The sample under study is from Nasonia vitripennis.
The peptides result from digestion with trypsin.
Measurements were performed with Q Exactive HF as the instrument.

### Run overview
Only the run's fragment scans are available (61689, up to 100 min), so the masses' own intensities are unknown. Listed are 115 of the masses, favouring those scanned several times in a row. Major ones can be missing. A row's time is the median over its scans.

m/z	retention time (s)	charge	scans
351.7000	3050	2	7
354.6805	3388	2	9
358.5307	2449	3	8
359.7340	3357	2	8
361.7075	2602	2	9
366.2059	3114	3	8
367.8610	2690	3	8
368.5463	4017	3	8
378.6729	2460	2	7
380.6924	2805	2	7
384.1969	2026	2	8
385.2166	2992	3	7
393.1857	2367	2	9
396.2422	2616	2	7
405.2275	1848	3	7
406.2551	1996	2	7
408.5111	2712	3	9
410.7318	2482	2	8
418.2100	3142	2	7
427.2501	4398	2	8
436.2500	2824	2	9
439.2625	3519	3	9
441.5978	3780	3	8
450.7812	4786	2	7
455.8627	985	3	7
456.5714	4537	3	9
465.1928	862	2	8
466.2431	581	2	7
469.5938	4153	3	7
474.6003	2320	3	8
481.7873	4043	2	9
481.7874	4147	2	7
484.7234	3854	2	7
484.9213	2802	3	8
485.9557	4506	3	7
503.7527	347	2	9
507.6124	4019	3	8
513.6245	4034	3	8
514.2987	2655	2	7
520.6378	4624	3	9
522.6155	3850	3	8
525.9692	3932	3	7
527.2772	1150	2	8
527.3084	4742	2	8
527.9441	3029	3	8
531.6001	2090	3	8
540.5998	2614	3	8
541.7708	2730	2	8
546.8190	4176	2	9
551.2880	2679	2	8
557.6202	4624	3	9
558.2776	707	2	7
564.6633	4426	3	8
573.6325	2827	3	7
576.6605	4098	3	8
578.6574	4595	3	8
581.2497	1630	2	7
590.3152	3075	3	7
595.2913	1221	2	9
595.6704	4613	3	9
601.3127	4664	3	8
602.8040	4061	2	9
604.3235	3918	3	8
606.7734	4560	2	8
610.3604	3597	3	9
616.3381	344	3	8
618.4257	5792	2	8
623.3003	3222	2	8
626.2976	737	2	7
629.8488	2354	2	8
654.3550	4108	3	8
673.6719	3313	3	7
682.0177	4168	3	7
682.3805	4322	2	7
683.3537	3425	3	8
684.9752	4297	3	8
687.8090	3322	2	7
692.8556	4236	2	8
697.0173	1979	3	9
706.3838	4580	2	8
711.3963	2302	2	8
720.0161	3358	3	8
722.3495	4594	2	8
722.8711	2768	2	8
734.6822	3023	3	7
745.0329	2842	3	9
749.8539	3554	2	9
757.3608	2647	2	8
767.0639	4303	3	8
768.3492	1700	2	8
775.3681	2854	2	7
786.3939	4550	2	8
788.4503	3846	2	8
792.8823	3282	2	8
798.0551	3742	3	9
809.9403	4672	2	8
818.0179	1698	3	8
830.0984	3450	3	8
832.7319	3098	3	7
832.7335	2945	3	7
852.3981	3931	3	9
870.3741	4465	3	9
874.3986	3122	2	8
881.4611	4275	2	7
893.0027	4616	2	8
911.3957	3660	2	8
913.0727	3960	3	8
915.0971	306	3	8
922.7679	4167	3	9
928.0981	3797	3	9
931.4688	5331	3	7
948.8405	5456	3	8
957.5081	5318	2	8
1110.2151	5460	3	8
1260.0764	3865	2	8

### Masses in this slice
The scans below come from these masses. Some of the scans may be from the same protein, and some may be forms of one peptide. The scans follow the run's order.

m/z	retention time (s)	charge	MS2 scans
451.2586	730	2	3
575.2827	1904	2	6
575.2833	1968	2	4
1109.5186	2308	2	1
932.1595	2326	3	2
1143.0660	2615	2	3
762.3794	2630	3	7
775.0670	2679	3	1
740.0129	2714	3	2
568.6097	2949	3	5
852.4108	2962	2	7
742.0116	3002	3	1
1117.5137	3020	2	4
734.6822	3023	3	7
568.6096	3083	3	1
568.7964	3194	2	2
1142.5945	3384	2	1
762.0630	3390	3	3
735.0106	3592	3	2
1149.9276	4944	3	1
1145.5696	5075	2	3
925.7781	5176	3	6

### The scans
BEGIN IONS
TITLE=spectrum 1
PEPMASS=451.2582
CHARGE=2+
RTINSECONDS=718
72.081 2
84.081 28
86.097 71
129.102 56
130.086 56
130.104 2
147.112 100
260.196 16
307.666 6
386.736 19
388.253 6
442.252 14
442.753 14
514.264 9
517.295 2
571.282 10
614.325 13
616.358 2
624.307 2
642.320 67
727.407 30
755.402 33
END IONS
Fragment ions:
* 147.112 = y1
* 260.196 = y2
* 388.253 = y4
* 517.295 = y5
* 616.358 = y6
* 386.736 = y7 2+
* 514.264 = b4
* 571.282 = b5
* 642.320 = b6
* 755.402 = b7
* 129.102 = y1-H2O
* 130.086 = y1-NH3
* 624.307 = b6-H2O
* 614.325 = a6
* 727.407 = a7
* 442.252 = prec-H2O 2+
* 72.081 = imm(V)
* 84.081 = imm(K-NH3)
* 86.097 = imm(L/I)
* 130.104 = y1-H2O isotope
* 442.753 = prec-H2O 2+ isotope
Ranking:
1. ERVEGAIK | 99%

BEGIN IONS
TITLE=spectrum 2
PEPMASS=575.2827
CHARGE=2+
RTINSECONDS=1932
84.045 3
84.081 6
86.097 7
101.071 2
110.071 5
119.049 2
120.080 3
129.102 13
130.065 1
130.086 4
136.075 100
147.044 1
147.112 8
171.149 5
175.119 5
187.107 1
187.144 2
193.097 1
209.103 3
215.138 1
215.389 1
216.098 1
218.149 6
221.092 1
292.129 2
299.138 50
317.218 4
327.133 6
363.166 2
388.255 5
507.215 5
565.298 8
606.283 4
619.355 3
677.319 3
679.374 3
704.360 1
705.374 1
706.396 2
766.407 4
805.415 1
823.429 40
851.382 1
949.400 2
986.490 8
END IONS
Fragment ions:
* 147.112 = y1
* 218.149 = y2
* 317.218 = y3
* 388.255 = y4
* 679.374 = y6
* 766.407 = y7
* 823.429 = y8
* 986.490 = y9
* 327.133 = b2
* 129.102 = y1-H2O
* 130.086 = y1-NH3
* 805.415 = y8-H2O
* 299.138 = a2
* 193.097 = int. YG-CO
* 221.092 = int. YG
* 292.129 = int. YQ
* 363.166 = int. YQA
* 84.045 = imm(Q-NH3)
* 84.081 = imm(K-NH3)
* 101.071 = imm(Q)
* 136.075 = imm(Y)
Ranking:
1. YYGSYQAVAK | 99%

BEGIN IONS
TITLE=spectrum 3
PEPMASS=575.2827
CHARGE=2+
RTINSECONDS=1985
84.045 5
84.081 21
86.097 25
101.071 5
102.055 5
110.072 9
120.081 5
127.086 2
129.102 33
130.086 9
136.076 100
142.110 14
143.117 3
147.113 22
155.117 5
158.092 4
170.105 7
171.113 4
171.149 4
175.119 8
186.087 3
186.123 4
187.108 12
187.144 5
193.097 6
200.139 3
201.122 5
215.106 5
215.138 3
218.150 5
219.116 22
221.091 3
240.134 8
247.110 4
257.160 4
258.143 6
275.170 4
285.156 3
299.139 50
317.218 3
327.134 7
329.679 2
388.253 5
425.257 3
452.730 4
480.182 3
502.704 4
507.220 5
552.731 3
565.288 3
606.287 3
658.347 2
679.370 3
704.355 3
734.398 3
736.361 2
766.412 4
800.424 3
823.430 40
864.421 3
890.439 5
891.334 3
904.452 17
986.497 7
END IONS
Same precursor as scan 2. Shared peaks include scan 2's b2, y1, y2, y3, y4, y7, y8 and y9.
Fragment ions:
* 147.113 = y1
* 218.150 = y2
* 317.218 = y3
* 388.253 = y4
* 766.412 = y7
* 823.430 = y8
* 986.497 = y9
* 327.134 = b2
* 129.102 = y1-H2O
* 130.086 = y1-NH3
* 200.139 = y2-H2O
* 201.122 = y2-NH3
* 299.139 = a2
* 143.117 = int. AV-CO
* 171.113 = int. AV
* 193.097 = int. YG-CO
* 221.091 = int. YG
* 84.045 = imm(Q-NH3)
* 84.081 = imm(K-NH3)
* 101.071 = imm(Q)
* 136.076 = imm(Y)
Ranking:
1. YYGSYQAVAK | 99%

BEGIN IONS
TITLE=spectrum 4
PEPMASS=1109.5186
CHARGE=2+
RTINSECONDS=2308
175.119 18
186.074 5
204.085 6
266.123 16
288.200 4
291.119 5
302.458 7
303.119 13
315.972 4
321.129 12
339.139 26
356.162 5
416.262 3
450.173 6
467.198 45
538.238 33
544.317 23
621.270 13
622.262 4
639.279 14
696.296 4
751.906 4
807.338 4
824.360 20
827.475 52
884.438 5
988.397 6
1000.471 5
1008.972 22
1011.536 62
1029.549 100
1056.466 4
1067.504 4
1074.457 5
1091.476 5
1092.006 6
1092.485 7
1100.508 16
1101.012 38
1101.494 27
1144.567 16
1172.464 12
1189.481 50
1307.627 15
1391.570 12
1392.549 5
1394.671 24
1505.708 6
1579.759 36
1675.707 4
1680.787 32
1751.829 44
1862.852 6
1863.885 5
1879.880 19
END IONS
Fragment ions:
* 175.119 = y1
* 288.200 = y2
* 416.262 = y3
* 544.317 = y4
* 827.475 = y7
* 1029.549 = y8
* 1144.567 = y9
* 1307.627 = y10
* 1394.671 = y11
* 1579.759 = y13
* 1680.787 = y14
* 1751.829 = y15
* 1879.880 = y16
* 1008.972 = y17 2+
* 339.139 = b3
* 467.198 = b4
* 538.238 = b5
* 639.279 = b6
* 696.296 = b7
* 824.360 = b8
* 1074.457 = b10
* 1189.481 = b11
* 1391.570 = b12
* 1011.536 = y8-H2O
* 1505.708 = y12-NH3
* 1862.852 = y16-NH3
* 1000.471 = y17-NH3 2+
* 321.129 = b3-H2O
* 450.173 = b4-NH3
* 621.270 = b6-H2O
* 622.262 = b6-NH3
* 807.338 = b8-NH3
* 1172.464 = b11-NH3
* 1100.508 = prec-H2O 2+
* 1101.012 = prec-NH3 2+
* 266.123 = int. HQ
Ranking:
1. NSHQATGQSYDW[Oxidation]PSVQQIR | 90%

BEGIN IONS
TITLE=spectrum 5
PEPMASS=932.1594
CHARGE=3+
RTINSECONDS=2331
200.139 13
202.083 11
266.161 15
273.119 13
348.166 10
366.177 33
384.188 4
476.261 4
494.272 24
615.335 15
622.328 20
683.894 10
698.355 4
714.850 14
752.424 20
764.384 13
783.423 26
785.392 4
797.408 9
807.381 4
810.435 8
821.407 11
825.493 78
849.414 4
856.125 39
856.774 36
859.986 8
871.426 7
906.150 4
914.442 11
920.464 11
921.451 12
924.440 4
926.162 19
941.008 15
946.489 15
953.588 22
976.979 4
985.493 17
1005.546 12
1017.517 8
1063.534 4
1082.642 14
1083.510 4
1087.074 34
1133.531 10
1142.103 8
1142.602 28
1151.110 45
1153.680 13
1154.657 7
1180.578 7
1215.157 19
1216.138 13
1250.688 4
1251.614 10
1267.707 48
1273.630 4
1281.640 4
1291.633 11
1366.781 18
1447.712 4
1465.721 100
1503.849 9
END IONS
Fragment ions:
* 825.493 = y8
* 953.588 = y9
* 1082.642 = y10
* 1153.680 = y11
* 1267.707 = y12
* 1366.781 = y13
* 683.894 = y13 2+
* 1503.849 = y14
* 752.424 = y14 2+
* 941.008 = y17 2+
* 1005.546 = y18 2+
* 1087.074 = y19 2+
* 1151.110 = y20 2+
* 1215.157 = y21 2+
* 810.435 = y21 3+
* 856.125 = y22 3+
* 366.177 = b3
* 494.272 = b4
* 622.328 = b5
* 785.392 = b6
* 914.442 = b7
* 1291.633 = b10
* 714.850 = b11 2+
* 764.384 = b12 2+
* 821.407 = b13 2+
* 921.451 = b15 2+
* 985.493 = b16 2+
* 1250.688 = y12-NH3
* 1142.103 = y20-H2O 2+
* 1142.602 = y20-NH3 2+
* 348.166 = b3-H2O
* 476.261 = b4-H2O
* 384.188 = b6-H2O 2+
* 1273.630 = b10-H2O
* 976.979 = b16-NH3 2+
* 926.162 = prec-H2O 3+
* 266.161 = int. HK
Ranking:
1. LDHKQYEYTIHVNAEKPVQGAVVR | 99%

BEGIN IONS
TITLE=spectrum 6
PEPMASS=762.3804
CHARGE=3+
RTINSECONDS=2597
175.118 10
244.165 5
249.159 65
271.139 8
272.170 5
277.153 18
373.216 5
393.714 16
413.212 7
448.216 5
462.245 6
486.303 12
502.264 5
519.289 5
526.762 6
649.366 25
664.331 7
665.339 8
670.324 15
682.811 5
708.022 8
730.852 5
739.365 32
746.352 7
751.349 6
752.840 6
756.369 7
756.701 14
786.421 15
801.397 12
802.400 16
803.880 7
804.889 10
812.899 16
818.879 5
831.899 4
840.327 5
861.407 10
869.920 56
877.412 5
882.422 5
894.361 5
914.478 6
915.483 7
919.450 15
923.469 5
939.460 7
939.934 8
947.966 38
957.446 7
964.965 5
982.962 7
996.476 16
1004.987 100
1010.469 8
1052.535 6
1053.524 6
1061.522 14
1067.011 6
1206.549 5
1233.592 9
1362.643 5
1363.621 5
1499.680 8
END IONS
Fragment ions:
* 175.118 = y1
* 272.170 = y2
* 373.216 = y3
* 486.303 = y4
* 649.366 = y5
* 786.421 = y6
* 393.714 = y6 2+
* 923.469 = y7
* 462.245 = y7 2+
* 1052.535 = y8
* 526.762 = y8 2+
* 739.365 = y12 2+
* 812.899 = y13 2+
* 869.920 = y14 2+
* 919.450 = y15 2+
* 947.966 = y16 2+
* 1004.987 = y17 2+
* 670.324 = y17 3+
* 1061.522 = y18 2+
* 708.022 = y18 3+
* 277.153 = b2
* 448.216 = b4
* 1233.592 = b11
* 1362.643 = b12
* 1499.680 = b13
* 818.879 = b14 2+
* 730.852 = y12-NH3 2+
* 803.880 = y13-H2O 2+
* 861.407 = y14-NH3 2+
* 939.460 = y16-NH3 2+
* 996.476 = y17-NH3 2+
* 249.159 = a2
* 756.369 = prec-H2O 3+
* 756.701 = prec-NH3 3+
* 271.139 = int. NGV
Ranking:
1. YLNGVNFPGRDEHHYITPR | 99%

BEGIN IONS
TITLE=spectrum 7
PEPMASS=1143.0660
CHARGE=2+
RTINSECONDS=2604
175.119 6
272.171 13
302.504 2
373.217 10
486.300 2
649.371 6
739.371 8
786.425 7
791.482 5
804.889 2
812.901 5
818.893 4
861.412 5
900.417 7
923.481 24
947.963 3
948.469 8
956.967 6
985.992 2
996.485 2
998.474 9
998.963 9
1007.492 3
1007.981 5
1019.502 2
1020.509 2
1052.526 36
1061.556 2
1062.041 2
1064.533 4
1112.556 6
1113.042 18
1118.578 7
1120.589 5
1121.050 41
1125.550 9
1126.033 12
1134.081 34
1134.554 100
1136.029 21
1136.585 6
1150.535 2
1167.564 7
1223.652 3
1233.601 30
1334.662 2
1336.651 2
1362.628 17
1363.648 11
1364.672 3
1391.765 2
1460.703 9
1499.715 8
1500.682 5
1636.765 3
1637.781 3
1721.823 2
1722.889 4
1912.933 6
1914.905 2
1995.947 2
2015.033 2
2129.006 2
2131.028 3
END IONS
The same neutral mass as scan 6, in a different charge state and at about the same time. The peaks in common include scan 6's y4, y5, y6, y7, y8, y12 2+, y13 2+ and y16 2+.
Fragment ions:
* 175.119 = y1
* 272.171 = y2
* 373.217 = y3
* 486.300 = y4
* 649.371 = y5
* 786.425 = y6
* 923.481 = y7
* 1052.526 = y8
* 1167.564 = y9
* 739.371 = y12 2+
* 812.901 = y13 2+
* 947.963 = y16 2+
* 1118.578 = b10
* 1233.601 = b11
* 1362.628 = b12
* 1499.715 = b13
* 1636.765 = b14
* 818.893 = b14 2+
* 900.417 = b15 2+
* 1912.933 = b16
* 956.967 = b16 2+
* 1007.492 = b17 2+
* 1150.535 = y9-NH3
* 1363.648 = y11-NH3
* 1460.703 = y12-NH3
* 1721.823 = y14-NH3
* 861.412 = y14-NH3 2+
* 996.485 = y17-NH3 2+
* 1995.947 = b17-H2O
* 998.474 = b17-H2O 2+
* 998.963 = b17-NH3 2+
* 1134.081 = prec-H2O 2+
* 1134.554 = prec-NH3 2+
* 1637.781 = b14 isotope
Ranking:
1. YLNGVNFPGRDEHHYITPR | 99%

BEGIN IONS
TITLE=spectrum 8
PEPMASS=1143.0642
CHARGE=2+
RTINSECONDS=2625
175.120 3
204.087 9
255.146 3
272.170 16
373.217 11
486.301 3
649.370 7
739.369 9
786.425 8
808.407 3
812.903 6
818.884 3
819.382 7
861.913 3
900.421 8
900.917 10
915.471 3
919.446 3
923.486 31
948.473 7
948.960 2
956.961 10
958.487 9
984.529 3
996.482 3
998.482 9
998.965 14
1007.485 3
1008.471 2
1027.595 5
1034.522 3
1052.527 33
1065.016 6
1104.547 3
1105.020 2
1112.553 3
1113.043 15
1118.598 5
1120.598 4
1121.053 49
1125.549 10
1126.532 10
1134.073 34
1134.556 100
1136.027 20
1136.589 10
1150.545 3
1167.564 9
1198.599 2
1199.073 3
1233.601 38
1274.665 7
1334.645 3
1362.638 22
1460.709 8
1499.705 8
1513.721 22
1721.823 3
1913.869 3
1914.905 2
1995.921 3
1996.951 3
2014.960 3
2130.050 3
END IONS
Same precursor as scan 7 and at about the same time. Shared peaks include that scan's y4, y5, y6, y7, y8, y9, y12 2+ and y13 2+.
Fragment ions:
* 175.120 = y1
* 272.170 = y2
* 373.217 = y3
* 486.301 = y4
* 649.370 = y5
* 786.425 = y6
* 923.486 = y7
* 1052.527 = y8
* 1167.564 = y9
* 739.369 = y12 2+
* 812.903 = y13 2+
* 919.446 = y15 2+
* 808.407 = b7
* 1233.601 = b11
* 1362.638 = b12
* 1499.705 = b13
* 818.884 = b14 2+
* 900.421 = b15 2+
* 956.961 = b16 2+
* 1007.485 = b17 2+
* 255.146 = y2-NH3
* 1034.522 = y8-H2O
* 1150.545 = y9-NH3
* 1460.709 = y12-NH3
* 1721.823 = y14-NH3
* 996.482 = y17-NH3 2+
* 1995.921 = b17-H2O
* 1996.951 = b17-NH3
* 998.482 = b17-H2O 2+
* 998.965 = b17-NH3 2+
* 1334.645 = a12
* 1134.073 = prec-H2O 2+
* 1134.556 = prec-NH3 2+
* 900.917 = b15 2+ isotope
Ranking:
1. YLNGVNFPGRDEHHYITPR | 99%

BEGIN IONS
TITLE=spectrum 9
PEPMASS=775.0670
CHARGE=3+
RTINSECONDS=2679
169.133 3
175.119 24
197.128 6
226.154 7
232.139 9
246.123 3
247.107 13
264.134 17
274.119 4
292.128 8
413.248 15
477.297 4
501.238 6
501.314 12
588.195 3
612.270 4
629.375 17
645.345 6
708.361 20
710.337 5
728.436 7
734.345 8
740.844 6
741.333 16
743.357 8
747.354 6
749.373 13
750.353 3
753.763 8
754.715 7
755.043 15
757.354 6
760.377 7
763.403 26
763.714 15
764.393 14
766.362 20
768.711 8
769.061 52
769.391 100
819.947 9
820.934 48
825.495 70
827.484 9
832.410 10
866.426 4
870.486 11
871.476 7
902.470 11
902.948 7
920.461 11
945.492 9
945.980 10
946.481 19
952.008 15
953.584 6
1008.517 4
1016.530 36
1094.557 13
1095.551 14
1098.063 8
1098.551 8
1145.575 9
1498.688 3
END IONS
Fragment ions:
* 175.119 = y1
* 501.314 = y5
* 629.375 = y6
* 728.436 = y7
* 825.495 = y8
* 413.248 = y8 2+
* 953.584 = y9
* 477.297 = y9 2+
* 645.345 = y12 2+
* 763.403 = y14 2+
* 819.947 = y15 2+
* 870.486 = y16 2+
* 952.008 = y17 2+
* 1016.530 = y18 2+
* 1098.063 = y19 2+
* 292.128 = b2
* 1498.688 = b12
* 274.119 = b2-H2O
* 740.844 = b12-H2O 2+
* 741.333 = b12-NH3 2+
* 264.134 = a2
* 769.061 = prec-H2O 3+
* 769.391 = prec-NH3 3+
* 169.133 = int. PV-CO
* 197.128 = int. PV
* 226.154 = int. KP
Ranking:
1. QYEYTIHVNAEKPVQGAVVR with a sodium ion in place of a proton (+21.982 Da) (unlocalised) | 90%

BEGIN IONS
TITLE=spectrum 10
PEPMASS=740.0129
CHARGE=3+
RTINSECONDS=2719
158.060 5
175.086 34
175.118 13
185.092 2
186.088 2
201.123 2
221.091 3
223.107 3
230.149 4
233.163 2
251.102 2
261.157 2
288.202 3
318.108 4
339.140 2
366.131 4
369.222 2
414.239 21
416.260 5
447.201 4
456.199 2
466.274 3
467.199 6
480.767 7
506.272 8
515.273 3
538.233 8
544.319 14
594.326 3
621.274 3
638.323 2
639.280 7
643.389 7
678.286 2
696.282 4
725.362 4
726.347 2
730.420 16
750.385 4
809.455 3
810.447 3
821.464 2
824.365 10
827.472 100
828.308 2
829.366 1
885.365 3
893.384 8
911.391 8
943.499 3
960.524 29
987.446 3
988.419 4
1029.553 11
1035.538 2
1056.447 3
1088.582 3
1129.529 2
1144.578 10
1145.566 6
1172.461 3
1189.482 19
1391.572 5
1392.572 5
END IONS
Same neutral mass as scan 4, at another charge, but 7 min later. Shared peaks include that scan's b12, y1, y2, y3, y4, y7, y8 and y9.
Fragment ions:
* 175.118 = y1
* 288.202 = y2
* 416.260 = y3
* 544.319 = y4
* 643.389 = y5
* 730.420 = y6
* 827.472 = y7
* 414.239 = y7 2+
* 1029.553 = y8
* 515.273 = y8 2+
* 1144.578 = y9
* 339.140 = b3
* 467.199 = b4
* 538.233 = b5
* 639.280 = b6
* 824.365 = b8
* 911.391 = b9
* 456.199 = b9 2+
* 1189.482 = b11
* 1391.572 = b12
* 696.282 = b12 2+
* 809.455 = y7-H2O
* 810.447 = y7-NH3
* 506.272 = y8-H2O 2+
* 621.274 = b6-H2O
* 678.286 = b7-H2O
* 893.384 = b9-H2O
* 447.201 = b9-H2O 2+
* 1056.447 = b10-H2O
* 1172.461 = b11-NH3
* 185.092 = int. PS
* 186.088 = int. GQ
* 223.107 = int. SY-CO
* 251.102 = int. SY
* 318.108 = int. DW[Oxidation]
* 366.131 = int. SYD
* 1392.572 = b12 isotope
Ranking:
1. NSHQATGQSYDW[Oxidation]PSVQQIR | 90%

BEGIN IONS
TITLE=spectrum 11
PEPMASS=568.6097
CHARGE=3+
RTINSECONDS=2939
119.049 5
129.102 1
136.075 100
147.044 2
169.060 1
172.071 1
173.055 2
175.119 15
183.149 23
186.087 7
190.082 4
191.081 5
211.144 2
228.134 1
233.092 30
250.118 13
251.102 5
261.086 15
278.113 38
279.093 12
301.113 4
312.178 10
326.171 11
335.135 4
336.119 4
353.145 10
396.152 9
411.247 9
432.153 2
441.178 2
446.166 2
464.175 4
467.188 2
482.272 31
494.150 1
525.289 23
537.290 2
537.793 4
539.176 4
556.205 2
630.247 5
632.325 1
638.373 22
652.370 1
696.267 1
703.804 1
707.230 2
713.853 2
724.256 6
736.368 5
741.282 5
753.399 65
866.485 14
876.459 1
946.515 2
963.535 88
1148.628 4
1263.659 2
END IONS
Fragment ions:
* 175.119 = y1
* 312.178 = y2
* 411.247 = y3
* 525.289 = y4
* 638.373 = y5
* 753.399 = y6
* 866.485 = y7
* 963.535 = y8
* 482.272 = y8 2+
* 1148.628 = y10
* 1263.659 = y11
* 632.325 = y11 2+
* 713.853 = y12 2+
* 278.113 = b2
* 441.178 = b3
* 556.205 = b4
* 741.282 = b6
* 736.368 = y6-NH3
* 946.515 = y8-NH3
* 537.290 = y9-H2O 2+
* 537.793 = y9-NH3 2+
* 261.086 = b2-NH3
* 539.176 = b4-NH3
* 724.256 = b6-NH3
* 250.118 = a2
* 173.055 = int. DG
* 183.149 = int. PI-CO
* 186.087 = int. GQ
* 211.144 = int. PI
* 228.134 = int. IN
* 301.113 = int. DGQ
* 326.171 = int. PID
* 336.119 = int. YDG
* 464.175 = int. YDGQ
* 652.370 = int. PIDINV
* 136.075 = imm(Y)
Ranking:
1. YNYDGQPIDINVHR | 99%

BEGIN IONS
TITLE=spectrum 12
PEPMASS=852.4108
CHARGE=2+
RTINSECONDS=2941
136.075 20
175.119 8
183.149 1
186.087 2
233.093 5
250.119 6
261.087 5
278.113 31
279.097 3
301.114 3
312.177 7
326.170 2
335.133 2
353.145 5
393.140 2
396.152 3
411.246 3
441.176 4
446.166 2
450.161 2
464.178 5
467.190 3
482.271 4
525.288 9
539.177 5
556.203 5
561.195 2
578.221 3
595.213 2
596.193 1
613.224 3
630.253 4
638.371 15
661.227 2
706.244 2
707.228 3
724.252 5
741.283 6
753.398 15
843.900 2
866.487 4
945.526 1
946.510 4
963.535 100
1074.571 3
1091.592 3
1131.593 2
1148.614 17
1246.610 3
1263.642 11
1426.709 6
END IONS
The same neutral mass as scan 11, at another charge and at about the same time. Shared peaks include scan 11's y4, y5, y6, y7, y8, y8 2+, y10 and y11.
Fragment ions:
* 175.119 = y1
* 312.177 = y2
* 411.246 = y3
* 525.288 = y4
* 638.371 = y5
* 753.398 = y6
* 866.487 = y7
* 963.535 = y8
* 482.271 = y8 2+
* 1091.592 = y9
* 1148.614 = y10
* 1263.642 = y11
* 1426.709 = y12
* 278.113 = b2
* 441.176 = b3
* 556.203 = b4
* 613.224 = b5
* 741.283 = b6
* 945.526 = y8-H2O
* 946.510 = y8-NH3
* 1074.571 = y9-NH3
* 1131.593 = y10-NH3
* 1246.610 = y11-NH3
* 261.087 = b2-NH3
* 539.177 = b4-NH3
* 595.213 = b5-H2O
* 596.193 = b5-NH3
* 724.252 = b6-NH3
* 250.119 = a2
* 843.900 = prec-NH3 2+
* 186.087 = int. GQ
* 279.097 = int. YD
* 301.114 = int. DGQ
* 326.170 = int. PID
* 393.140 = int. NYD
* 450.161 = int. NYDG
* 464.178 = int. YDGQ
* 136.075 = imm(Y)
Ranking:
1. YNYDGQPIDINVHR | 99%

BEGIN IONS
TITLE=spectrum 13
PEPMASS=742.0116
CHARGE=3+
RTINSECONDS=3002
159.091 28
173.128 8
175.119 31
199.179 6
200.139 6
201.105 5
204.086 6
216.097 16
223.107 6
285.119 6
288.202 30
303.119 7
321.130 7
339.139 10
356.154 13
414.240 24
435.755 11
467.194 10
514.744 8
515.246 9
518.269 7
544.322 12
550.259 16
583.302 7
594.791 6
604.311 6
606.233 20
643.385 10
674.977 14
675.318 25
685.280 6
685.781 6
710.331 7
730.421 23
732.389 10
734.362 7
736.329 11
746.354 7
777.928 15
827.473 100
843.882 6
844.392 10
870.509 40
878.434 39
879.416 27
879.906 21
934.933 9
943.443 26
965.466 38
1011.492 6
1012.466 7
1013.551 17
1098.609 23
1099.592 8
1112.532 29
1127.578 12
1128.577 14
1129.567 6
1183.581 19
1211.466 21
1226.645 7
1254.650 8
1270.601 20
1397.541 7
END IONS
Compared with scan 4, the neutral mass is about 5.99 Da heavier. Shared peaks include scan 4's b3, b4, y1, y2, y4 and y7. Moved by the same mass: that scan's b12 to 1397.541.
Fragment ions:
* 175.119 = y1
* 288.202 = y2
* 544.322 = y4
* 643.385 = y5
* 730.421 = y6
* 827.473 = y7
* 414.240 = y7 2+
* 1013.551 = y8
* 843.882 = y14 2+
* 879.416 = y15 2+
* 943.443 = y16 2+
* 339.139 = b3
* 467.194 = b4
* 1211.466 = b11
* 606.233 = b11 2+
* 1397.541 = b12
* 934.933 = y16-NH3 2+
* 321.130 = b3-H2O
* 736.329 = prec-NH3 3+
* 216.097 = int. QS
* 159.091 = imm(W)
* 844.392 = y14 2+ isotope
Ranking:
1. NSHQATGQSYDWPSVQQIR, carrying a sodium ion in place of a proton (+21.982 Da) at an undetermined site | 90%

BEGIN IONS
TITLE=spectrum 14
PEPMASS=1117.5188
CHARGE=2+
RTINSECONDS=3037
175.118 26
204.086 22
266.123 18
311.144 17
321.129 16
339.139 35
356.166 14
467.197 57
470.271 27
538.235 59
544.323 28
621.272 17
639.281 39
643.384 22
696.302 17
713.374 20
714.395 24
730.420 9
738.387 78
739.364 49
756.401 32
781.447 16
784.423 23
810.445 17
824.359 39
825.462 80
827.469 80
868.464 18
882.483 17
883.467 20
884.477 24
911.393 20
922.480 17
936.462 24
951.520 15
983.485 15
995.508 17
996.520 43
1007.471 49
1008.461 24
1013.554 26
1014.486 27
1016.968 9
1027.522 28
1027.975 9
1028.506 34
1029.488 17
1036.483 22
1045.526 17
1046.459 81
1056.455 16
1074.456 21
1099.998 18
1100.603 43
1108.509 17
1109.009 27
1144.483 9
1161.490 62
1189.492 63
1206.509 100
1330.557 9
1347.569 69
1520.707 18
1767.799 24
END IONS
Compared with scan 13, the neutral mass is about 10.01 Da heavier. Recurring here: that scan's b3, b4, y1, y4, y5, y6 and y7.
Fragment ions:
* 175.118 = y1
* 544.323 = y4
* 643.384 = y5
* 730.420 = y6
* 827.469 = y7
* 1045.526 = y8
* 1016.968 = y17 2+
* 339.139 = b3
* 467.197 = b4
* 538.235 = b5
* 639.281 = b6
* 696.302 = b7
* 824.359 = b8
* 911.393 = b9
* 1074.456 = b10
* 1189.492 = b11
* 810.445 = y7-NH3
* 1027.522 = y8-H2O
* 1028.506 = y8-NH3
* 1520.707 = y12-H2O
* 1008.461 = y17-NH3 2+
* 321.129 = b3-H2O
* 621.272 = b6-H2O
* 1056.455 = b10-H2O
* 311.144 = a3
* 1046.459 = a10
* 1161.490 = a11
* 1108.509 = prec-H2O 2+
* 266.123 = int. HQ
* 1109.009 = prec-H2O 2+ isotope
Ranking:
1. NSHQATGQSYDW[Dioxidation]PSVQQIR | 90%

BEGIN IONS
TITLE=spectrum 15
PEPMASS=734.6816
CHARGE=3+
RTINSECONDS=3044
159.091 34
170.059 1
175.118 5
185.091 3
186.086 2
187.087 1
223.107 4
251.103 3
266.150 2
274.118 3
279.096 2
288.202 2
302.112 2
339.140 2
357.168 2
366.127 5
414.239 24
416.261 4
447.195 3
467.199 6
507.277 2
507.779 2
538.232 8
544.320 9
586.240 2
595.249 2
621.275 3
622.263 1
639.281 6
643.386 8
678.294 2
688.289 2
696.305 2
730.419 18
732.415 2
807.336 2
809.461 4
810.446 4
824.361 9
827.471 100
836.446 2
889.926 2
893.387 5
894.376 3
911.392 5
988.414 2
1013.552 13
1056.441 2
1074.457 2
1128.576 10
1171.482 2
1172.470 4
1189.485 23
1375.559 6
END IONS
Against scan 10, this peptide measures about 15.99 Da lighter. Shared peaks include that scan's y1, y2, y3, y4, y5, y6, y7 and y7 2+. Shifted by that mass, divided by the ion's charge: scan 10's b12 to 1375.559, b12 2+ to 688.289, y8 to 1013.552, y8 2+ to 507.277, y9 to 1128.576.
Fragment ions:
* 175.118 = y1
* 288.202 = y2
* 416.261 = y3
* 544.320 = y4
* 643.386 = y5
* 730.419 = y6
* 827.471 = y7
* 414.239 = y7 2+
* 1013.552 = y8
* 507.277 = y8 2+
* 1128.576 = y9
* 339.140 = b3
* 467.199 = b4
* 538.232 = b5
* 639.281 = b6
* 696.305 = b7
* 824.361 = b8
* 911.392 = b9
* 1074.457 = b10
* 1189.485 = b11
* 595.249 = b11 2+
* 1375.559 = b12
* 688.289 = b12 2+
* 809.461 = y7-H2O
* 810.446 = y7-NH3
* 621.275 = b6-H2O
* 622.263 = b6-NH3
* 678.294 = b7-H2O
* 807.336 = b8-NH3
* 893.387 = b9-H2O
* 894.376 = b9-NH3
* 447.195 = b9-H2O 2+
* 1056.441 = b10-H2O
* 1171.482 = b11-H2O
* 1172.470 = b11-NH3
* 586.240 = b11-H2O 2+
* 185.091 = int. PS
* 186.086 = int. GQ
* 223.107 = int. SY-CO
* 251.103 = int. SY
* 274.118 = int. DW-CO
* 279.096 = int. YD
* 302.112 = int. DW
* 366.127 = int. SYD
* 159.091 = imm(W)
* 507.779 = y8 2+ isotope
Ranking:
1. NSHQATGQSYDWPSVQQIR | 99%

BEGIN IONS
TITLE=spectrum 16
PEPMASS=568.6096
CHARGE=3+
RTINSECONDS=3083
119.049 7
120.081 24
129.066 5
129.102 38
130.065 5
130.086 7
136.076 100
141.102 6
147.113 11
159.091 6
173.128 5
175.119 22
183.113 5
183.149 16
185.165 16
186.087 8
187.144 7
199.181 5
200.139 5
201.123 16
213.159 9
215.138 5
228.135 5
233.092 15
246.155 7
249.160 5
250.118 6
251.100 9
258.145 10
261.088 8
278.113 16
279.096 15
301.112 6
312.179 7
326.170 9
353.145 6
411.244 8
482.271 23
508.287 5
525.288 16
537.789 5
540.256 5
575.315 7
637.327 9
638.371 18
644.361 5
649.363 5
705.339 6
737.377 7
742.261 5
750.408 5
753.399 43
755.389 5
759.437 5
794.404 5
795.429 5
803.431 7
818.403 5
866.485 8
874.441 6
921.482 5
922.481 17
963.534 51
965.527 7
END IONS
The same neutral mass as scan 12, at another charge, but 2 min later. The peaks in common include scan 12's y2, y3, y4, y5, y6, y7, y8 and y8 2+.
Fragment ions:
* 175.119 = y1
* 312.179 = y2
* 411.244 = y3
* 525.288 = y4
* 638.371 = y5
* 753.399 = y6
* 866.485 = y7
* 963.534 = y8
* 482.271 = y8 2+
* 278.113 = b2
* 537.789 = y9-NH3 2+
* 705.339 = y12-NH3 2+
* 261.088 = b2-NH3
* 250.118 = a2
* 186.087 = int. GQ
* 200.139 = int. IN-CO
* 228.135 = int. IN
* 251.100 = int. YD-CO
* 279.096 = int. YD
* 301.112 = int. DGQ
* 326.170 = int. PID
* 136.076 = imm(Y)
Ranking:
1. YNYDGQPIDINVHR | 99%

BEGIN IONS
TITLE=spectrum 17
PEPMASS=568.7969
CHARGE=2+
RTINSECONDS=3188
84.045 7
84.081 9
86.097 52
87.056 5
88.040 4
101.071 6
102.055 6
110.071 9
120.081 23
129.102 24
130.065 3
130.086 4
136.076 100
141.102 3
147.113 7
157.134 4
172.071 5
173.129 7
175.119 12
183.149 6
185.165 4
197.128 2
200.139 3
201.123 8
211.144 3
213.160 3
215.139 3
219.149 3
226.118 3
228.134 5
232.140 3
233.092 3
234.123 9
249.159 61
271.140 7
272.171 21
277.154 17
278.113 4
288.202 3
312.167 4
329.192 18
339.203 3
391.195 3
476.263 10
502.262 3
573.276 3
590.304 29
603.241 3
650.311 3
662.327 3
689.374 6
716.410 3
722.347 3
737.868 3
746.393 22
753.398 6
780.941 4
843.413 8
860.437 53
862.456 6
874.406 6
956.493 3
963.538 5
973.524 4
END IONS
Fragment ions:
* 175.119 = y1
* 232.140 = y2
* 329.192 = y3
* 476.263 = y4
* 590.304 = y5
* 689.374 = y6
* 746.393 = y7
* 860.437 = y8
* 973.524 = y9
* 277.154 = b2
* 391.195 = b3
* 312.167 = y3-NH3
* 573.276 = y5-NH3
* 843.413 = y8-NH3
* 956.493 = y9-NH3
* 249.159 = a2
* 172.071 = int. NG
* 200.139 = int. LN-CO
* 228.134 = int. LN
* 271.140 = int. NGV
* 86.097 = imm(L/I)
* 87.056 = imm(N)
* 120.081 = imm(F)
* 136.076 = imm(Y)
Ranking:
1. YLNGVNFPGR | 99%

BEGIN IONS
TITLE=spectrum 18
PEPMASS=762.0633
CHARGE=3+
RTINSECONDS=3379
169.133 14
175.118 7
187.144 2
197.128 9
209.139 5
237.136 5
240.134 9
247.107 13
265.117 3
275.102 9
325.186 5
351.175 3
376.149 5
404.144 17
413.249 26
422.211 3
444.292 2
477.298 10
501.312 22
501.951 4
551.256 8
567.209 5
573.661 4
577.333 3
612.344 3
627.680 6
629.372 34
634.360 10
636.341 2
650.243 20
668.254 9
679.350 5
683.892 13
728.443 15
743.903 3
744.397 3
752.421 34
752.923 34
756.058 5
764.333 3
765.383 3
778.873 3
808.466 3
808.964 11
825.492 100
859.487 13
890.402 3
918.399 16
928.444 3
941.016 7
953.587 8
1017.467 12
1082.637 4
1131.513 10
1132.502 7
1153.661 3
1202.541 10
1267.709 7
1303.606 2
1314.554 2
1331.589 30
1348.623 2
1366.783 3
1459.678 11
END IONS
Compared with scan 9, this peptide measures about 39.01 Da lighter. The peaks in common include scan 9's y1, y5, y6, y7, y8, y8 2+, y9 and y9 2+. Shifted by that mass: scan 9's b12 to 1459.678.
Fragment ions:
* 175.118 = y1
* 444.292 = y4
* 501.312 = y5
* 629.372 = y6
* 728.443 = y7
* 825.492 = y8
* 413.249 = y8 2+
* 953.587 = y9
* 477.298 = y9 2+
* 1082.637 = y10
* 1153.661 = y11
* 577.333 = y11 2+
* 1267.709 = y12
* 634.360 = y12 2+
* 1366.783 = y13
* 683.892 = y13 2+
* 752.421 = y14 2+
* 808.964 = y15 2+
* 859.487 = y16 2+
* 941.016 = y17 2+
* 627.680 = y17 3+
* 275.102 = b2
* 404.144 = b3
* 567.209 = b4
* 668.254 = b5
* 918.399 = b7
* 1017.467 = b8
* 1131.513 = b9
* 1202.541 = b10
* 1331.589 = b11
* 1459.678 = b12
* 778.873 = b13 2+
* 612.344 = y6-NH3
* 808.466 = y8-NH3
* 743.903 = y14-NH3 2+
* 650.243 = b5-H2O
* 1314.554 = b11-NH3
* 247.107 = a2
* 376.149 = a3
* 890.402 = a7
* 756.058 = prec-H2O 3+
* 169.133 = int. PV-CO
* 197.128 = int. PV
* 209.139 = int. HV-CO
* 237.136 = int. HV
* 265.117 = int. YT
* 325.186 = int. PVQ
* 351.175 = int. HVN
* 422.211 = int. HVNA
* 752.923 = y14 2+ isotope
Ranking:
1. [Gln->pyro-Glu]-QYEYTIHVNAEKPVQGAVVR | 99%

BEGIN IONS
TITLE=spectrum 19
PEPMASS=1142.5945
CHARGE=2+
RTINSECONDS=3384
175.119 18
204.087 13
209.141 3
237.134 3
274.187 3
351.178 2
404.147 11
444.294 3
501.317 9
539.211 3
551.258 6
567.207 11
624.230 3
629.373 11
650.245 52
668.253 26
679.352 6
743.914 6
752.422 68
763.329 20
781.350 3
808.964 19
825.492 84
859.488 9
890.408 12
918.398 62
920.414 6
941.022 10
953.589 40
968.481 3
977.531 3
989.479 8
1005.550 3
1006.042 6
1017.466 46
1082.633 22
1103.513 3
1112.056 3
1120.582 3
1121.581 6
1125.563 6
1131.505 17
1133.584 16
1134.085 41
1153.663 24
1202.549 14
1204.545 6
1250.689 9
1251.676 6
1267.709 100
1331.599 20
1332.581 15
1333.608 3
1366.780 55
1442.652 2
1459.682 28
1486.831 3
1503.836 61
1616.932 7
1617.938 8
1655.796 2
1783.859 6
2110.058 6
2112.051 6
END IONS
The same neutral mass as scan 18, at another charge and at about the same time. The peaks in common include scan 18's y10, y11, y12, y13, y14 2+, y15 2+, y16 2+ and y17 2+.
Fragment ions:
* 175.119 = y1
* 274.187 = y2
* 444.294 = y4
* 501.317 = y5
* 629.373 = y6
* 825.492 = y8
* 953.589 = y9
* 1082.633 = y10
* 1153.663 = y11
* 1267.709 = y12
* 1366.780 = y13
* 1503.836 = y14
* 752.422 = y14 2+
* 1616.932 = y15
* 808.964 = y15 2+
* 859.488 = y16 2+
* 941.022 = y17 2+
* 1005.550 = y18 2+
* 404.147 = b3
* 567.207 = b4
* 668.253 = b5
* 918.398 = b7
* 1017.466 = b8
* 1131.505 = b9
* 1202.549 = b10
* 1331.599 = b11
* 1459.682 = b12
* 1655.796 = b14
* 1783.859 = b15
* 2110.058 = b19
* 1250.689 = y12-NH3
* 743.914 = y14-NH3 2+
* 650.245 = b5-H2O
* 763.329 = b6-H2O
* 1442.652 = b12-NH3
* 539.211 = a4
* 890.408 = a7
* 1103.513 = a9
* 1133.584 = prec-H2O 2+
* 1134.085 = prec-NH3 2+
* 209.141 = int. HV-CO
* 237.134 = int. HV
* 351.178 = int. HVN
* 1617.938 = y15 isotope
Ranking:
1. [Gln->pyro-Glu]-QYEYTIHVNAEKPVQGAVVR | 99%

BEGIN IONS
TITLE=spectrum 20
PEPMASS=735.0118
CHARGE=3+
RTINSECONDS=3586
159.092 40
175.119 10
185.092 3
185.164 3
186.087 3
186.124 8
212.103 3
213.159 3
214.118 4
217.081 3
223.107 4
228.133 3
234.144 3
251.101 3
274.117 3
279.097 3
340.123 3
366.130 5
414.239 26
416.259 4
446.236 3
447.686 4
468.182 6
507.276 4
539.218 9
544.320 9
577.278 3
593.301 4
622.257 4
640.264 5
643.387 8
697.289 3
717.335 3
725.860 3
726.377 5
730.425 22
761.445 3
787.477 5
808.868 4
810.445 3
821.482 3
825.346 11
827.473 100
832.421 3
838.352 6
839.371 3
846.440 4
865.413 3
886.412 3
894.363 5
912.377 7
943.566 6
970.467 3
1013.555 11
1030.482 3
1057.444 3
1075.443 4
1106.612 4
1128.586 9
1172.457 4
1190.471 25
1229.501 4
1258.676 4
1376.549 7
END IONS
Relative to scan 15, this peptide measures about 0.99 Da heavier. The peaks in common include scan 15's y4, y5, y6, y7, y7 2+, y8, y8 2+ and y9. Moved by the same mass: scan 15's b3 to 340.123, b4 to 468.182, b5 to 539.218, b6 to 640.264, b7 to 697.289.
Fragment ions:
* 175.119 = y1
* 416.259 = y3
* 544.320 = y4
* 643.387 = y5
* 730.425 = y6
* 827.473 = y7
* 414.239 = y7 2+
* 1013.555 = y8
* 507.276 = y8 2+
* 1128.586 = y9
* 340.123 = b3
* 468.182 = b4
* 539.218 = b5
* 640.264 = b6
* 697.289 = b7
* 825.346 = b8
* 912.377 = b9
* 1075.443 = b10
* 1190.471 = b11
* 1376.549 = b12
* 810.445 = y7-NH3
* 622.257 = b6-H2O
* 894.363 = b9-H2O
* 447.686 = b9-H2O 2+
* 1057.444 = b10-H2O
* 1172.457 = b11-H2O
* 185.092 = int. PS
* 186.087 = int. GQ
* 223.107 = int. SY-CO
* 228.133 = int. VQ
* 251.101 = int. SY
* 279.097 = int. YD
* 366.130 = int. SYD
* 159.092 = imm(W)
Ranking:
1. N[Deamidated]SHQATGQSYDWPSVQQIR | 98%

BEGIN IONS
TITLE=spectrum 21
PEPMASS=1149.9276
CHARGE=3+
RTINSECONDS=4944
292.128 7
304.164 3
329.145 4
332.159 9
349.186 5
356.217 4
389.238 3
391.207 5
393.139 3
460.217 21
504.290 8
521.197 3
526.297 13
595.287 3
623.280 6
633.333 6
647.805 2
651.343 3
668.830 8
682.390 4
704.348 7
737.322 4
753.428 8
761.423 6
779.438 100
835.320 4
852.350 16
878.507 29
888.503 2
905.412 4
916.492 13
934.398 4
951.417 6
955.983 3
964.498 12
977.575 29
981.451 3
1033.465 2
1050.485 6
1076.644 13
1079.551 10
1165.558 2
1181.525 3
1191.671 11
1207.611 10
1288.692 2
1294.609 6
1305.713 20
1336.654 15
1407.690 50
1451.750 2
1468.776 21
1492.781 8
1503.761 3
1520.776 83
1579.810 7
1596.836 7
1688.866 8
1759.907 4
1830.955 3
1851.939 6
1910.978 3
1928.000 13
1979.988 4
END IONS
Fragment ions:
* 389.238 = y3
* 526.297 = y4
* 682.390 = y6
* 779.438 = y7
* 878.507 = y8
* 977.575 = y9
* 1076.644 = y10
* 1191.671 = y11
* 1305.713 = y12
* 1468.776 = y13
* 1596.836 = y14
* 1759.907 = y15
* 1928.000 = y17
* 964.498 = y17 2+
* 356.217 = b3
* 753.428 = b6
* 916.492 = b7
* 1079.551 = b8
* 1207.611 = b9
* 1336.654 = b10
* 668.830 = b10 2+
* 1407.690 = b11
* 704.348 = b11 2+
* 1520.776 = b12
* 1688.866 = b14
* 1851.939 = b15
* 1979.988 = b16
* 761.423 = y7-H2O
* 1288.692 = y12-NH3
* 1451.750 = y13-NH3
* 1579.810 = y14-NH3
* 955.983 = y17-NH3 2+
* 1503.761 = b12-NH3
* 1492.781 = a12
* 292.128 = int. YQ
* 329.145 = int. QEA
* 332.159 = int. PAY
* 391.207 = int. PGVH
* 393.139 = int. YND
* 460.217 = int. PAYQ
* 504.290 = int. PGVHI
* 521.197 = int. QYND
* 623.280 = int. PAYQY
* 633.333 = int. PGVHIE
* 737.322 = int. PAYQYN
Ranking:
1. IIELFHYYQEALPAYQYNDVVVPGVHIEK | 99%

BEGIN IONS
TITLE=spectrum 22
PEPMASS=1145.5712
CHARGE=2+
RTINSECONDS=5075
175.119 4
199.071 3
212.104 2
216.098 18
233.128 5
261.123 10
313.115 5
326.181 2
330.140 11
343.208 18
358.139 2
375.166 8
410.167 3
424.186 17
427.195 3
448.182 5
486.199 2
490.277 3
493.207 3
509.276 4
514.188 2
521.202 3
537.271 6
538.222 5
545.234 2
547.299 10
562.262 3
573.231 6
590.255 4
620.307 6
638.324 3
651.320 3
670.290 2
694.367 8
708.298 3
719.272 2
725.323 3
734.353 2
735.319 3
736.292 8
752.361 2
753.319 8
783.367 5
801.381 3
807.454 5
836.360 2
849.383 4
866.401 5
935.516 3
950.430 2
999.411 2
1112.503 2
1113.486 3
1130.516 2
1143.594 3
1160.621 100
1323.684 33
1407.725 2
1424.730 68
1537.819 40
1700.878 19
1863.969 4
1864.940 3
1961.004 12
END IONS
Fragment ions:
* 175.119 = y1
* 343.208 = y3
* 490.277 = y4
* 547.299 = y5
* 694.367 = y6
* 807.454 = y7
* 935.516 = y8
* 1160.621 = y10
* 1323.684 = y11
* 1424.730 = y12
* 1537.819 = y13
* 1700.878 = y14
* 1961.004 = y16
* 216.098 = b2
* 330.140 = b3
* 427.195 = b4
* 590.255 = b5
* 753.319 = b6
* 866.401 = b7
* 1130.516 = b9
* 326.181 = y3-NH3
* 1143.594 = y10-NH3
* 199.071 = b2-NH3
* 313.115 = b3-NH3
* 410.167 = b4-NH3
* 573.231 = b5-NH3
* 736.292 = b6-NH3
* 849.383 = b7-NH3
* 950.430 = b8-NH3
* 1112.503 = b9-H2O
* 1113.486 = b9-NH3
* 562.262 = a5
* 725.323 = a6
* 212.104 = int. NP
* 233.128 = int. PY-CO
* 261.123 = int. PY
* 375.166 = int. NPY
* 424.186 = int. PYY
* 537.271 = int. PYYI
* 801.381 = int. PYYITY
Ranking:
1. SQNPYYITYPQQLFGFPAR | 98%

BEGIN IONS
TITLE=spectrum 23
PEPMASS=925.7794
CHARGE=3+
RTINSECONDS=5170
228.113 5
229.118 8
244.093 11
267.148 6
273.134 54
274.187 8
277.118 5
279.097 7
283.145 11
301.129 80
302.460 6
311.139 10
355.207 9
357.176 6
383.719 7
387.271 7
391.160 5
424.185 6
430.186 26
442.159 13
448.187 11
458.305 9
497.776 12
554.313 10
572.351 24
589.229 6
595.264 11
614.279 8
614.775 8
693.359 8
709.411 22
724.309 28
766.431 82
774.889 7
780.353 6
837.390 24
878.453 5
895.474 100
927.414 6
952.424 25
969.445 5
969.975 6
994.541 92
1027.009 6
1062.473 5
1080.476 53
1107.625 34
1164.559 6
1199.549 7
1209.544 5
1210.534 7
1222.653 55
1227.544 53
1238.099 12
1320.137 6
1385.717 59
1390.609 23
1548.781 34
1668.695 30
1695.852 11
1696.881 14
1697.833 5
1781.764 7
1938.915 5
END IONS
Fragment ions:
* 274.187 = y2
* 387.271 = y3
* 458.305 = y4
* 572.351 = y5
* 709.411 = y6
* 355.207 = y6 2+
* 766.431 = y7
* 383.719 = y7 2+
* 895.474 = y8
* 994.541 = y9
* 497.776 = y9 2+
* 1107.625 = y10
* 554.313 = y10 2+
* 1222.653 = y11
* 1385.717 = y12
* 693.359 = y12 2+
* 1548.781 = y13
* 774.889 = y13 2+
* 1695.852 = y14
* 1938.915 = y16
* 969.975 = y16 2+
* 1164.559 = y19 2+
* 1238.099 = y20 2+
* 301.129 = b2
* 595.264 = b4
* 724.309 = b5
* 837.390 = b6
* 952.424 = b7
* 1080.476 = b8
* 1227.544 = b9
* 614.279 = b9 2+
* 1390.609 = b10
* 1668.695 = b12
* 878.453 = y8-NH3
* 430.186 = b3-H2O
* 1062.473 = b8-H2O
* 1209.544 = b9-H2O
* 273.134 = a2
* 1199.549 = a9
* 229.118 = int. LD
* 244.093 = int. DQ
* 277.118 = int. FE
* 279.097 = int. YD
* 283.145 = int. YF-CO
* 311.139 = int. YF
* 357.176 = int. LDQ
* 391.160 = int. DQF
* 424.185 = int. FFE
* 442.159 = int. YYD
* 589.229 = int. FYYD
Ranking:
1. HYFFELDQFYYDIVEGHNAIVR | 99%

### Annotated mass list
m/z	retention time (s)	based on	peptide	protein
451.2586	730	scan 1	ERVEGAIK	Uncharacterized protein (A0A7M7PXX6)
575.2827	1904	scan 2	YYGSYQAVAK	Uncharacterized protein (A0A7M7PXX6)
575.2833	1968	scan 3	YYGSYQAVAK	Uncharacterized protein (A0A7M7PXX6)
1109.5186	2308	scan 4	NSHQATGQSYDW[Oxidation]PSVQQIR	Uncharacterized protein (A0A7M7PXX6)
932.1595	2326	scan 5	LDHKQYEYTIHVNAEKPVQGAVVR	Uncharacterized protein (A0A7M7PXX6)
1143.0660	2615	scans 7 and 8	YLNGVNFPGRDEHHYITPR	Uncharacterized protein (A0A7M7PXX6)
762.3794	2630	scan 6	YLNGVNFPGRDEHHYITPR	Uncharacterized protein (A0A7M7PXX6)
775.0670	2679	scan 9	QYEYTIHVNAEKPVQGAVVR and a sodium ion in place of a proton (+21.982 Da), position not fixed by the fragments	Uncharacterized protein (A0A7M7PXX6)
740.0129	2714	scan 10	NSHQATGQSYDW[Oxidation]PSVQQIR	Uncharacterized protein (A0A7M7PXX6)
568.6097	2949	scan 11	YNYDGQPIDINVHR	Uncharacterized protein (A0A7M7PXX6)
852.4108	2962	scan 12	YNYDGQPIDINVHR	Uncharacterized protein (A0A7M7PXX6)
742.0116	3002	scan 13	NSHQATGQSYDWPSVQQIR + a sodium ion in place of a proton (+21.982 Da) (site open)	Uncharacterized protein (A0A7M7PXX6)
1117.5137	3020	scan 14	NSHQATGQSYDW[Dioxidation]PSVQQIR	Uncharacterized protein (A0A7M7PXX6)
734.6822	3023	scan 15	NSHQATGQSYDWPSVQQIR	Uncharacterized protein (A0A7M7PXX6)
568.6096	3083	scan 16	YNYDGQPIDINVHR	Uncharacterized protein (A0A7M7PXX6)
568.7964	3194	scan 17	YLNGVNFPGR	Uncharacterized protein (A0A7M7PXX6)
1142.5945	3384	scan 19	[Gln->pyro-Glu]-QYEYTIHVNAEKPVQGAVVR	Uncharacterized protein (A0A7M7PXX6)
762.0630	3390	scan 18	[Gln->pyro-Glu]-QYEYTIHVNAEKPVQGAVVR	Uncharacterized protein (A0A7M7PXX6)
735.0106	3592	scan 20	N[Deamidated]SHQATGQSYDWPSVQQIR	Uncharacterized protein (A0A7M7PXX6)
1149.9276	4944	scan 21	IIELFHYYQEALPAYQYNDVVVPGVHIEK	Uncharacterized protein (A0A7M7PXX6)
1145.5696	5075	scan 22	SQNPYYITYPQQLFGFPAR	Uncharacterized protein (A0A7M7PXX6)
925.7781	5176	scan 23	HYFFELDQFYYDIVEGHNAIVR	Uncharacterized protein (A0A7M7PXX6)

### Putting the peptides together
- Scans 1, 2, 3, 4, 5, 6, 7, 8, 9, 10, 11, 12, 13, 14, 15, 16, 17, 18, 19, 20, 21, 22 and 23: 11 peptides of Uncharacterized protein (A0A7M7PXX6). These scans cover residues 319-337, 397-406, 445-473, 519-542 and 549-630 of its 937 residues.